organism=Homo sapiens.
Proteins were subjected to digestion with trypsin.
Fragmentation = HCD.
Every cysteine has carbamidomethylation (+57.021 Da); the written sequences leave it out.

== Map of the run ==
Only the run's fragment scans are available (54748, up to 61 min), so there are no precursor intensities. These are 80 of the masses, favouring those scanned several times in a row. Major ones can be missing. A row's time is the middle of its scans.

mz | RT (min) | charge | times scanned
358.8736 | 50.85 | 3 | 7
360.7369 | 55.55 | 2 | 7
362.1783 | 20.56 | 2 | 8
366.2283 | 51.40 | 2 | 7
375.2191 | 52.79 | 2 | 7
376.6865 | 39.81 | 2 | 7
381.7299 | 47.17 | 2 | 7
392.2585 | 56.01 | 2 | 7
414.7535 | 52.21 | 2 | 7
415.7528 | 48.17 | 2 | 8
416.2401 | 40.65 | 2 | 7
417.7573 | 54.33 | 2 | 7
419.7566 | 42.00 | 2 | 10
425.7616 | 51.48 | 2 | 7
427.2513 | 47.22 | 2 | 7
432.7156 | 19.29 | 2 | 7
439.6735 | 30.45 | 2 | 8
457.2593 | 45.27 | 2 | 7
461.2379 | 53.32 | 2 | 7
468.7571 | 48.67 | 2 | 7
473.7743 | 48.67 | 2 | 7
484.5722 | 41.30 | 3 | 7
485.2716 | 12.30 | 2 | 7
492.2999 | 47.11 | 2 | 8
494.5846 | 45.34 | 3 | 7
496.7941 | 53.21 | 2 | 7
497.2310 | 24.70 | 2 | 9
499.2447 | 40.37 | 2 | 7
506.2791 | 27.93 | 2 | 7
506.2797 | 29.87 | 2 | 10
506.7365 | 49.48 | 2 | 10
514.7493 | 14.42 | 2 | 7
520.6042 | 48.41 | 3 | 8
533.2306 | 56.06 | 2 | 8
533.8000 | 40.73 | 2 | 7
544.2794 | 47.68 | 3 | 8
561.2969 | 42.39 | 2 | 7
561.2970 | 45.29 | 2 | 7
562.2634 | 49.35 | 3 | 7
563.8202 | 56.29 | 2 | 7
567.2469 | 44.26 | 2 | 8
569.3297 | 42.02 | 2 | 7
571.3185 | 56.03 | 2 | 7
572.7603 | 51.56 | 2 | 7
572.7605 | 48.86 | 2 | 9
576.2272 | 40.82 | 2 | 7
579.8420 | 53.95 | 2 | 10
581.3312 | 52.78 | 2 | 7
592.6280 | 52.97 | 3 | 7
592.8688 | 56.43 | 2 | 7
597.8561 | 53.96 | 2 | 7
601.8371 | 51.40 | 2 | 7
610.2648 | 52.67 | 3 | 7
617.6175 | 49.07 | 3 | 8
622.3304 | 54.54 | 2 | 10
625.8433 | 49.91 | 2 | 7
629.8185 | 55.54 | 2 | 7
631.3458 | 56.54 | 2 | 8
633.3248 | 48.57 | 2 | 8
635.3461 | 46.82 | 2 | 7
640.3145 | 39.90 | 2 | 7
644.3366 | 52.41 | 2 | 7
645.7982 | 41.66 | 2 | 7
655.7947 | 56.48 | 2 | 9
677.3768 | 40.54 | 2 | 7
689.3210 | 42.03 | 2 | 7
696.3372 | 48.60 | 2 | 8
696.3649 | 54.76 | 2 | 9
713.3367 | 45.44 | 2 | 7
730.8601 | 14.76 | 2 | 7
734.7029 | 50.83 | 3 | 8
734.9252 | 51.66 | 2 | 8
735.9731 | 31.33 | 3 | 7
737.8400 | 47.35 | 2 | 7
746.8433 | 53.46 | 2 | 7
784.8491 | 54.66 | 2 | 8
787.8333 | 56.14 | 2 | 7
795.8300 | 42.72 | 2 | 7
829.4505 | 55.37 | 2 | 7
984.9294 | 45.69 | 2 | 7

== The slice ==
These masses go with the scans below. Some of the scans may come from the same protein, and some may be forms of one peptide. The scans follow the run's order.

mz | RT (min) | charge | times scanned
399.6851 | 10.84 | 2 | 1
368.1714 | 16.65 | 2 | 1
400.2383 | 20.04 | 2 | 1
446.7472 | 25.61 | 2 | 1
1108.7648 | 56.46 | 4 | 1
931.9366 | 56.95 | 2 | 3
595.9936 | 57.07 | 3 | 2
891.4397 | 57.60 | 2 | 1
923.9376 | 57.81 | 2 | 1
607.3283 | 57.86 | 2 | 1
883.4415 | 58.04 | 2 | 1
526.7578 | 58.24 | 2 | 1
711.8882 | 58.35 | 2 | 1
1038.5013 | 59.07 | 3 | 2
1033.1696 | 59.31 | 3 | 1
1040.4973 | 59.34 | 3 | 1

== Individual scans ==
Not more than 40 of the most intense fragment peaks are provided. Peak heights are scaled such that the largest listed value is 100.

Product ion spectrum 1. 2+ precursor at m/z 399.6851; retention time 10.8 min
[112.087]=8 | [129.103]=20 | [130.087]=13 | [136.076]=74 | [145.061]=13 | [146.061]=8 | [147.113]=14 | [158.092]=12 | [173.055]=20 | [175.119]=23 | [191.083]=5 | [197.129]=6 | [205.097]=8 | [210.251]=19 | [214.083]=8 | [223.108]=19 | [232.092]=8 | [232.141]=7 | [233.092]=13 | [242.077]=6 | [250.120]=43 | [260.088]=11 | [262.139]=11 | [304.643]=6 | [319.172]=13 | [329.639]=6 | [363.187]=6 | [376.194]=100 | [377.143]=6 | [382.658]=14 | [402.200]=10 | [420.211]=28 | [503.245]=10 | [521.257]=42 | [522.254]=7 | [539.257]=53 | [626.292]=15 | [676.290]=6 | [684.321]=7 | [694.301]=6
Peak annotations:
147.11	y1
262.14	y2
363.19	y3
420.21	y4
521.26	y5
684.32	y6
129.10	y1-H2O
130.09	y1-NH3
402.20	y4-H2O
503.25	y5-H2O
250.12	a2
136.08	Imm-Y
Proposed peptide: NYTGTDK
Est. probability: 0.99
Could also be: none found
Source protein: Serine/threonine-protein phosphatase 4 regulatory subunit 2 (PPP4R2, Q9NY27)
Likely co-fragmented peptide: DGSYGSGR, 2+, precursor 399.67. Ions: b2 173.06, y1 175.12, y2 232.14, b3 260.09, y3 319.17, y4 376.19, y5 539.26, y6 626.29

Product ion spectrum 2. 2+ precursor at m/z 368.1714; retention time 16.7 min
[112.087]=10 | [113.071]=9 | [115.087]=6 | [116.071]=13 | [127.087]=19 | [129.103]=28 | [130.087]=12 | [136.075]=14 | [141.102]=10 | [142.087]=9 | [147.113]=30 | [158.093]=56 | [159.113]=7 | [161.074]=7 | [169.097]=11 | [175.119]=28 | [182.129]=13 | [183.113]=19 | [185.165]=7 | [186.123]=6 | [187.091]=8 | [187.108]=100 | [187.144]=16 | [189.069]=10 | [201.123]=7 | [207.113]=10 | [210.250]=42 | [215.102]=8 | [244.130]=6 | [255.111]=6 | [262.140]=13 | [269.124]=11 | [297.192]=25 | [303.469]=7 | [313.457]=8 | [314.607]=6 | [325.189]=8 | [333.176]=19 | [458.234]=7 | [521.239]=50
Peak annotations:
147.11	y1
262.14	y2
333.18	y3
521.24	y5
215.10	b2
129.10	y1-H2O
130.09	y1-NH3
187.11	a2
244.13	a3
Proposed peptide: DVGMADK
Est. probability: 0.95
Could also be: none found
Source protein: Dynactin subunit 4 (DCTN4, Q9UJW0)

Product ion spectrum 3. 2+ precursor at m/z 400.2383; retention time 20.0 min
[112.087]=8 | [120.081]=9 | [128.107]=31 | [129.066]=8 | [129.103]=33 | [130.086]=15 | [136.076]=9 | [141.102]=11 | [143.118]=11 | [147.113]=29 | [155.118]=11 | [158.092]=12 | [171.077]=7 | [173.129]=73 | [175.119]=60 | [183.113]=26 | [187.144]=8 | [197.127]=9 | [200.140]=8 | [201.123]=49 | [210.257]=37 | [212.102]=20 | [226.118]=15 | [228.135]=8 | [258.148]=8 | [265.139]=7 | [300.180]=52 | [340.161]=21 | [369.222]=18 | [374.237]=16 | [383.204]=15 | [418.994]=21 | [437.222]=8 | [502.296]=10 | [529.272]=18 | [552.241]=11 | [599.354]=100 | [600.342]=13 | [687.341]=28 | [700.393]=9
Peak annotations:
147.11	y1
374.24	y3
502.30	y4
599.35	y5
300.18	y5++
700.39	y6
201.12	b2
129.10	y1-H2O
130.09	y1-NH3
183.11	b2-H2O
173.13	a2
200.14	int. NL-CO
226.12	int. PQ
228.14	int. NL
340.16	int. PQN
Proposed peptide: VTPQNLK
Est. probability: 0.99
Could also be: none found
Source protein: Ribosomal protein uL30-like (RPL7L1, Q6DKI1)

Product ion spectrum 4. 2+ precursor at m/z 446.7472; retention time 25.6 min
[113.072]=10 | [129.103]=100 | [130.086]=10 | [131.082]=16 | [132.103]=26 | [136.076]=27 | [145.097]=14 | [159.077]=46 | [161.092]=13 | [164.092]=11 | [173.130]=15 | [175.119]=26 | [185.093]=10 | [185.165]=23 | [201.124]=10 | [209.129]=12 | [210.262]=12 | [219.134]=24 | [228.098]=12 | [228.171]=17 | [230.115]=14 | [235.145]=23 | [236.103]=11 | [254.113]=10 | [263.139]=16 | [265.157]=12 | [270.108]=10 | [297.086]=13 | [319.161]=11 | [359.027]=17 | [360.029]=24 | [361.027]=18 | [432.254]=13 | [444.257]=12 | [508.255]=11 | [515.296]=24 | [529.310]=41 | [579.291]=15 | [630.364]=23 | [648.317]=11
Peak annotations:
175.12	y1
432.25	y4
529.31	y5
265.16	y5++
630.36	y6
263.14	b2
235.15	a2
136.08	Imm-Y
Proposed peptide: VYTPVASR
Est. probability: 0.98
Could also be: none found
Source protein: E3 ubiquitin-protein ligase RAD18 (RAD18, Q9NS91)

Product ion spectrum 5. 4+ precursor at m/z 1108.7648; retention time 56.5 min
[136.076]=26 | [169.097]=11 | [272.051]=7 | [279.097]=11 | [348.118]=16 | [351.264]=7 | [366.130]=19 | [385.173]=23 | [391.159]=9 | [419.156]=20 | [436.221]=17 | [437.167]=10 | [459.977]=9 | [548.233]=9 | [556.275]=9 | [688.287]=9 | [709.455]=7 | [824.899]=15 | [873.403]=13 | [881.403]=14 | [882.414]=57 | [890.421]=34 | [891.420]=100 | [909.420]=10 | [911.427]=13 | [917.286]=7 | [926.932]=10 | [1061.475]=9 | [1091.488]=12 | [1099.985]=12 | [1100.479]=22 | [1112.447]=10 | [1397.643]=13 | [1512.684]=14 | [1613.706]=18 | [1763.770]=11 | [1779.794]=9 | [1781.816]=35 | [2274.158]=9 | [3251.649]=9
Peak annotations: no assignments
Proposed peptide: unknown

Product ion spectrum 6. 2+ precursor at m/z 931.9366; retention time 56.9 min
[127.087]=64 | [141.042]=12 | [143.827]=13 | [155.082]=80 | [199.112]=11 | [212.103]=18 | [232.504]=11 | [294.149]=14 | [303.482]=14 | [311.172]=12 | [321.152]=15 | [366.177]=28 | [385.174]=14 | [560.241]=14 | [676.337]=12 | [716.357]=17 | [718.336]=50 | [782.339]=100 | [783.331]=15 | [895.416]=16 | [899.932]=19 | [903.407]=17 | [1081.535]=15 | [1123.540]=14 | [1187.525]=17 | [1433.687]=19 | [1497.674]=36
Peak annotations:
294.15	y2
782.34	y6
895.42	y7
1187.53	y9
1497.67	y12
903.41	y15++
155.08	b2
366.18	b4
676.34	b7
1081.54	b10
718.34	y6-CH4SO
1433.69	y12-CH4SO
560.24	b6-NH3
127.09	a2
899.93	prec-CH4SO++
212.10	int. PN
311.17	int. PNV
716.36	int. PNVEYI
Proposed peptide: GPPNPNVEYIPFDEM[Oxidation]K
Est. probability: 0.90
Could also be: none found
Source protein: Serine/threonine-protein phosphatase 4 regulatory subunit 2 (PPP4R2, Q9NY27)

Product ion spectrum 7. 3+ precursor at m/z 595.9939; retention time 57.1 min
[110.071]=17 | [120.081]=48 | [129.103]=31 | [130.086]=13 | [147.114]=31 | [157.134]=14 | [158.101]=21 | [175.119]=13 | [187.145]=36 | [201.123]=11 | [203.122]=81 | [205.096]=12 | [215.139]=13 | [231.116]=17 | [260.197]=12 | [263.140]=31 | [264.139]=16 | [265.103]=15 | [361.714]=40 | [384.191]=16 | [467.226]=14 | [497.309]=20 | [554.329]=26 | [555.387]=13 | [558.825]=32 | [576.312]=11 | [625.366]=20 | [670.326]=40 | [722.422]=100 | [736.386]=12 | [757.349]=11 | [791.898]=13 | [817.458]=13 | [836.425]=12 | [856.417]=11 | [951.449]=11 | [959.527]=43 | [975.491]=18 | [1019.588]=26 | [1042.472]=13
Peak annotations:
147.11	y1
497.31	y5
554.33	y6
625.37	y7
722.42	y8
361.71	y8++
1019.59	y11
558.83	y12++
670.33	b6
384.19	b7++
129.10	y1-H2O
130.09	y1-NH3
467.23	b9-H2O++
201.12	int. SL
Proposed peptide: M[Oxidation]EKPPAPPSLPAGPPGVK
Est. probability: 0.90
Could also be: none found
Source protein: Splicing factor 3A subunit 2 (SF3A2, Q15428)

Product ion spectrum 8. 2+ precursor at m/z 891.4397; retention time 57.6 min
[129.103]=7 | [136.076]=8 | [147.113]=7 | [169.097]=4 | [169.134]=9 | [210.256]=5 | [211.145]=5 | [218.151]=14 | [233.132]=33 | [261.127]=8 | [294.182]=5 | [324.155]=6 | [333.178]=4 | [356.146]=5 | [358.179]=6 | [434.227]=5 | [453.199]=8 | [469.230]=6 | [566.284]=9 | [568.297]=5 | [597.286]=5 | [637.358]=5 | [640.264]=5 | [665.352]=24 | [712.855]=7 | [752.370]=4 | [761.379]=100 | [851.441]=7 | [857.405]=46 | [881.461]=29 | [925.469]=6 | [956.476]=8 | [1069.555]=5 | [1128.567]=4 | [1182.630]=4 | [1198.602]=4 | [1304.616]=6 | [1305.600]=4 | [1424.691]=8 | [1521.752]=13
Peak annotations:
147.11	y1
218.15	y2
333.18	y3
434.23	y4
597.29	y5
857.41	y7
956.48	y8
1069.56	y9
1198.60	y10
1424.69	y12
712.86	y12++
1521.75	y13
761.38	y13++
261.13	b2
358.18	b3
925.47	b8
129.10	y1-H2O
752.37	y13-H2O++
294.18	b3-CH4SO
233.13	a2
211.15	int. LP
324.16	int. PPE
356.15	int. PEE
453.20	int. PPEE
469.23	int. PEEL
566.28	int. PPEEL
568.30	int. PEELV
640.26	int. PYYTD
665.35	int. PPEELV
136.08	Imm-Y
Proposed peptide: M[Oxidation]LPPEELVPYYTDAK
Est. probability: 0.99
Could also be: none found
Source protein: Large ribosomal subunit protein uL15m (MRPL15, Q9P015)

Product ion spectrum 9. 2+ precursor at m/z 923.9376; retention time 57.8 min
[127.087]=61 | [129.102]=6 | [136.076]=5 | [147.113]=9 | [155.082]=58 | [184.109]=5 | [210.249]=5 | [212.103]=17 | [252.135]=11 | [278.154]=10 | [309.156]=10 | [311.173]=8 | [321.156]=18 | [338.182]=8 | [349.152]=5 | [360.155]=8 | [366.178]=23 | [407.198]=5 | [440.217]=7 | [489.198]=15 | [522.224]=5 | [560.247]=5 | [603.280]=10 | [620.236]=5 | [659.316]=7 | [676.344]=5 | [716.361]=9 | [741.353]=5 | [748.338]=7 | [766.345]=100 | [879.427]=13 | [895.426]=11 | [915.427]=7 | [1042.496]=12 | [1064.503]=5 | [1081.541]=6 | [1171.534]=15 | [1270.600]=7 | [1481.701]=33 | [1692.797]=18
Relative to scan 6, this peptide measures about 16.00 Da lighter. The peaks in common include scan 6's b2, b4, b7 and b10. Moved by the same mass: scan 6's y2 to 278.15, y6 to 766.35, y7 to 879.43, y9 to 1171.53, y12 to 1481.70.
Peak annotations:
147.11	y1
278.15	y2
407.20	y3
522.22	y4
766.35	y6
879.43	y7
1042.50	y8
1171.53	y9
1270.60	y10
1481.70	y12
741.35	y12++
1692.80	y14
895.43	y15++
155.08	b2
252.14	b3
366.18	b4
676.34	b7
1081.54	b10
129.10	y1-H2O
748.34	y6-H2O
349.15	b4-NH3
560.25	b6-NH3
659.32	b7-NH3
1064.50	b10-NH3
127.09	a2
338.18	a4
915.43	prec-NH3++
184.11	int. PN-CO
212.10	int. PN
309.16	int. PPN
311.17	int. PNV
360.16	int. PFD
440.22	int. PNVE
489.20	int. PFDE
603.28	int. PNVEY
620.24	int. PFDEM
716.36	int. PNVEYI
136.08	Imm-Y
Proposed peptide: GPPNPNVEYIPFDEMK
Est. probability: 0.99
Could also be: none found
Source protein: Serine/threonine-protein phosphatase 4 regulatory subunit 2 (PPP4R2, Q9NY27)

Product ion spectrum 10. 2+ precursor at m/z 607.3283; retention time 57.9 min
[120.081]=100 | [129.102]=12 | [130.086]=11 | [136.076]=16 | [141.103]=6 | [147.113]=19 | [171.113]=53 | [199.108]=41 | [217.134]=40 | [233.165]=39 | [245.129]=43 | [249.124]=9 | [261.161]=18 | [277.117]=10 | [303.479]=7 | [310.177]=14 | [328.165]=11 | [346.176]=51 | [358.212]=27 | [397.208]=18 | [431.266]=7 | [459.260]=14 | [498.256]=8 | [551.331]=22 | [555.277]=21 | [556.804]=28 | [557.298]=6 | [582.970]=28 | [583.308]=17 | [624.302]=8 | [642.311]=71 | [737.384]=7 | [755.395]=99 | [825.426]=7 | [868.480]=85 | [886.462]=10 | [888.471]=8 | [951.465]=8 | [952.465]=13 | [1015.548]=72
Peak annotations:
147.11	y1
310.18	y2
397.21	y3
498.26	y4
555.28	y5
642.31	y6
755.40	y7
868.48	y8
1015.55	y9
556.80	y10++
199.11	b2
346.18	b3
459.26	b4
129.10	y1-H2O
130.09	y1-NH3
624.30	y6-H2O
737.38	y7-H2O
328.17	b3-H2O
886.46	b9-H2O
171.11	a2
431.27	a4
217.13	int. PF-CO
233.17	int. FL-CO
245.13	int. PF
261.16	int. FL
358.21	int. PFL
120.08	Imm-F
136.08	Imm-Y
Proposed peptide: TPFLLSGTSYK
Est. probability: 0.99
Could also be: none found
Source protein: Trifunctional enzyme subunit beta, mitochondrial (HADHB, P55084)

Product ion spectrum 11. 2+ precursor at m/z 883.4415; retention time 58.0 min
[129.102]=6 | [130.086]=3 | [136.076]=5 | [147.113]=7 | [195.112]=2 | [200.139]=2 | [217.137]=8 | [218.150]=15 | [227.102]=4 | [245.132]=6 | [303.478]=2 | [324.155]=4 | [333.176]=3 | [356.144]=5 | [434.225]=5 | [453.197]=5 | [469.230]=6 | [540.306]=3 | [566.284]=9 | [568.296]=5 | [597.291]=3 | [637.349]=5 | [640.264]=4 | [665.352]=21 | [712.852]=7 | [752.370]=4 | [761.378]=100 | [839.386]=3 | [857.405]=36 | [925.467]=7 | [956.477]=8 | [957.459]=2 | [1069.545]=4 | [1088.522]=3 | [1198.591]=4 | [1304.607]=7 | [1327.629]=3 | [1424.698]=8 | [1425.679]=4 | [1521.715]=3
Relative to scan 8, the neutral mass is about 16.00 Da lighter. The peaks in common include scan 8's y4, y5, y7, y8, y10, y12, y12++ and y13++. Moved by the same mass: scan 8's b2 to 245.13.
Peak annotations:
147.11	y1
218.15	y2
333.18	y3
434.23	y4
597.29	y5
857.41	y7
956.48	y8
1198.59	y10
1424.70	y12
712.85	y12++
761.38	y13++
245.13	b2
129.10	y1-H2O
130.09	y1-NH3
200.14	y2-H2O
752.37	y13-H2O++
217.14	a2
195.11	int. PP
227.10	int. PE
324.16	int. PPE
356.14	int. PEE
453.20	int. PPEE
469.23	int. PEEL
566.28	int. PPEEL
568.30	int. PEELV
640.26	int. PYYTD
665.35	int. PPEELV
136.08	Imm-Y
Proposed peptide: MLPPEELVPYYTDAK
Est. probability: 0.99
Could also be: none found
Source protein: Large ribosomal subunit protein uL15m (MRPL15, Q9P015)

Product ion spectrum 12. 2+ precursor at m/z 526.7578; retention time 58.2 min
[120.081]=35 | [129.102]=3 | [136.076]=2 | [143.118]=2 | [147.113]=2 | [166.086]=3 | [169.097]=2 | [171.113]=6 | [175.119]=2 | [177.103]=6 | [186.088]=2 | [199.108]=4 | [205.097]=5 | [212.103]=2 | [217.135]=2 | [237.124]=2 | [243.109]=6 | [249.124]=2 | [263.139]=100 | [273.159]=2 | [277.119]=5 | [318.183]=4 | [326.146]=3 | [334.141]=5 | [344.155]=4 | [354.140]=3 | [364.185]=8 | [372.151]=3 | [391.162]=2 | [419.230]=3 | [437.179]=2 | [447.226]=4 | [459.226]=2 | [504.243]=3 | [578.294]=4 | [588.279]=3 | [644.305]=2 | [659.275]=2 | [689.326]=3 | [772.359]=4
Peak annotations:
166.09	y1
263.14	y2
364.19	y3
171.11	b2
318.18	b3
447.23	b4
504.24	b5
689.33	b7
588.28	y6-H2O
772.36	b8-H2O
143.12	a2
419.23	a4
177.10	int. GF-CO
186.09	int. GQ
199.11	int. TP
205.10	int. GF
243.11	int. GGQ
249.12	int. FE-CO
277.12	int. FE
334.14	int. GFE
344.16	int. GGQT
372.15	int. EGGQ
391.16	int. GFEG
120.08	Imm-F
Proposed peptide: LGFEGGQTPF
Est. probability: 0.99
Could also be: none found
Source protein: Large ribosomal subunit protein uL15m (MRPL15, Q9P015)

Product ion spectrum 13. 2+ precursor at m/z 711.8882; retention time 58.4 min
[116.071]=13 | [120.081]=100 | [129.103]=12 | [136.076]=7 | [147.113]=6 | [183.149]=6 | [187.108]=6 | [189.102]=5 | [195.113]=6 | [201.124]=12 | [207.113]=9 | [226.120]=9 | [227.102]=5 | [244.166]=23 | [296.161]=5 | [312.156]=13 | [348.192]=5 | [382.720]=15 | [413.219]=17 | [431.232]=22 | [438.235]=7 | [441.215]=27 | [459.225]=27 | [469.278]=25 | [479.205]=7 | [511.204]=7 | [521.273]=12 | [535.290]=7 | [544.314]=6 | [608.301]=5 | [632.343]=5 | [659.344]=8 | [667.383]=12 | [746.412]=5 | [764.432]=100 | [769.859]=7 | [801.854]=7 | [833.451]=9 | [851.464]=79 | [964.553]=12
Peak annotations:
147.11	y1
244.17	y2
469.28	y4
667.38	y6
764.43	y7
382.72	y7++
851.46	y8
964.55	y9
312.16	b3
459.23	b4
659.34	b6
129.10	y1-H2O
833.45	y8-H2O
207.11	b2-H2O
441.22	b4-H2O
431.23	a4
195.11	int. PP
201.12	int. LS
226.12	int. PQ
296.16	int. PPT
348.19	int. LSF
521.27	int. PPTPQ
120.08	Imm-F
Proposed peptide: [Gln->pyro-Glu]-QLSFISPPTPQPK
Est. probability: 0.99
Could also be: none found
Source protein: U4/U6 small nuclear ribonucleoprotein Prp3 (PRPF3, O43395)

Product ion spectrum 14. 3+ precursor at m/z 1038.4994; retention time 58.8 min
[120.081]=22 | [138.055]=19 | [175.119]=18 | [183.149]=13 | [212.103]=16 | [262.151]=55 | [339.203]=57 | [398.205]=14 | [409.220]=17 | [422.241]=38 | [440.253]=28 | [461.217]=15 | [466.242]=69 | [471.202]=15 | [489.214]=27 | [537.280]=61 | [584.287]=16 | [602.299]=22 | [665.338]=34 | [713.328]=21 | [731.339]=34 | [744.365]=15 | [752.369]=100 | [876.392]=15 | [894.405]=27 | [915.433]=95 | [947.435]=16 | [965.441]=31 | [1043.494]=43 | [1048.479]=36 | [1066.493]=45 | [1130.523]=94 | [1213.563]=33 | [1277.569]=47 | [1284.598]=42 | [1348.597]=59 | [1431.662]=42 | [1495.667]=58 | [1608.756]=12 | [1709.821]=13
Peak annotations:
175.12	y1
262.15	y2
409.22	y3
466.24	y4
537.28	y5
665.34	y6
752.37	y7
915.43	y8
1043.49	y9
1130.52	y10
1277.57	y11
1348.60	y12
1495.67	y13
1608.76	y14
489.21	b5
602.30	b6
731.34	b7
894.41	b8
965.44	b9
1066.49	b10
1213.56	y11-CH4SO
1284.60	y12-CH4SO
1431.66	y13-CH4SO
212.10	b3-H2O
471.20	b5-H2O
584.29	b6-H2O
713.33	b7-H2O
876.39	b8-H2O
947.44	b9-H2O
1048.48	b10-H2O
461.22	a5
339.20	int. PLQ
440.25	int. TPLQ
120.08	Imm-F
Proposed peptide: AGTCVLEYATPLQTLFAM[Oxidation]SQYSQAGFSR
Est. probability: 0.99
Could also be: none found
Source protein: Stimulator of interferon genes protein (STING1, Q86WV6)

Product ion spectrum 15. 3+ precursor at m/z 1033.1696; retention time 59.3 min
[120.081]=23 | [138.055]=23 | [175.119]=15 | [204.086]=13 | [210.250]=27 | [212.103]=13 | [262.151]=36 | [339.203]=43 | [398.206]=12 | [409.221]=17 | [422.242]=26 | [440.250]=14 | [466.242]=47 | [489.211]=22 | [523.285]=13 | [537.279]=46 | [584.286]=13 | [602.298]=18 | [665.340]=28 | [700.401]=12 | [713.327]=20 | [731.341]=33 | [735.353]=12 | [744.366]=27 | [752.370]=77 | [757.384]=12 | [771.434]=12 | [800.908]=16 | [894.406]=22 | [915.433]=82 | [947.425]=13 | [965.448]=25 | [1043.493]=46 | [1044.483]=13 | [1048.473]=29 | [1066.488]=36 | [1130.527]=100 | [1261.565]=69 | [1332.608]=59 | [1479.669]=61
Against scan 14, the neutral mass is about 15.99 Da lighter. Recurring here: that scan's y3, y4, y5, y6, y7, y8, y9 and y10. Shifted by that mass: scan 14's y11 to 1261.57, y12 to 1332.61, y13 to 1479.67.
Peak annotations:
175.12	y1
262.15	y2
409.22	y3
466.24	y4
537.28	y5
665.34	y6
752.37	y7
915.43	y8
1043.49	y9
1130.53	y10
1261.57	y11
1332.61	y12
1479.67	y13
489.21	b5
602.30	b6
731.34	b7
894.41	b8
965.45	b9
1066.49	b10
212.10	b3-H2O
584.29	b6-H2O
713.33	b7-H2O
947.43	b9-H2O
1048.47	b10-H2O
339.20	int. PLQ
440.25	int. TPLQ
700.40	int. PLQTLF
120.08	Imm-F
Proposed peptide: AGTCVLEYATPLQTLFAMSQYSQAGFSR
Est. probability: 0.99
Could also be: none found
Source protein: Stimulator of interferon genes protein (STING1, Q86WV6)

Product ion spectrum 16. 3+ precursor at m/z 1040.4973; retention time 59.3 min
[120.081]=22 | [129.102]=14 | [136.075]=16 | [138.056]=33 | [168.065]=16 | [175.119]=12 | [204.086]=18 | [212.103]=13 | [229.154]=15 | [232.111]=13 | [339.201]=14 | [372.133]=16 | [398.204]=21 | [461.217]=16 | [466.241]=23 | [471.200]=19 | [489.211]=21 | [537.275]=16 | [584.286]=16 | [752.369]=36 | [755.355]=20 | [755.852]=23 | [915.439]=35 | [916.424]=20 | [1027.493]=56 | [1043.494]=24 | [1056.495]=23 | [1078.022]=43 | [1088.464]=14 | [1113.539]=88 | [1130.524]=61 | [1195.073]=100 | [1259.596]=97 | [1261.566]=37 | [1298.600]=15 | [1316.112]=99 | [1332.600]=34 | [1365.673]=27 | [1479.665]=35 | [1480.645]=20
Peak annotations: no assignments
Proposed peptide: not identified

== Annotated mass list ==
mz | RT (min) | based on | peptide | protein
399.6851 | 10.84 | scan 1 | NYTGTDK | PPP4R2
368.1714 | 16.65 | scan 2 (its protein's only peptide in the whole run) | DVGMADK | DCTN4 (rests on one peptide)
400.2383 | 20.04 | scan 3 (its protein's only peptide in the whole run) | VTPQNLK | RPL7L1 (rests on one peptide)
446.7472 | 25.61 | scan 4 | VYTPVASR | RAD18
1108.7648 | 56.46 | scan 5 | unassigned | -
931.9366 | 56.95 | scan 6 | GPPNPNVEYIPFDEM[Oxidation]K | PPP4R2
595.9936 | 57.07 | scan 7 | M[Oxidation]EKPPAPPSLPAGPPGVK | SF3A2
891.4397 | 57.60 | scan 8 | M[Oxidation]LPPEELVPYYTDAK | MRPL15
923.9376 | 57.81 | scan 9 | GPPNPNVEYIPFDEMK | PPP4R2
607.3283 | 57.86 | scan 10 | TPFLLSGTSYK | HADHB
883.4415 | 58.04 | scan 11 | MLPPEELVPYYTDAK | MRPL15
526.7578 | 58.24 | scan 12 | LGFEGGQTPF | MRPL15
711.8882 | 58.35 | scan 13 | [Gln->pyro-Glu]-QLSFISPPTPQPK | PRPF3
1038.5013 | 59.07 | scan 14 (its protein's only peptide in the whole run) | AGTCVLEYATPLQTLFAM[Oxidation]SQYSQAGFSR | STING1 (rests on one peptide)
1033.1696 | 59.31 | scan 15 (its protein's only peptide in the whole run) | AGTCVLEYATPLQTLFAMSQYSQAGFSR | STING1 (rests on one peptide)
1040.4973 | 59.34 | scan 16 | unassigned | -

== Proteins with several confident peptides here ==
- Scans 1, 6 and 9: 2 peptides of Serine/threonine-protein phosphatase 4 regulatory subunit 2 (PPP4R2, Q9NY27). These scans cover residues 69-84 and 114-120 of its 417 residues.
- Scans 8, 11 and 12: 2 peptides of Large ribosomal subunit protein uL15m (MRPL15, Q9P015). These scans cover residues 65-74 and 204-218 of its 296 residues.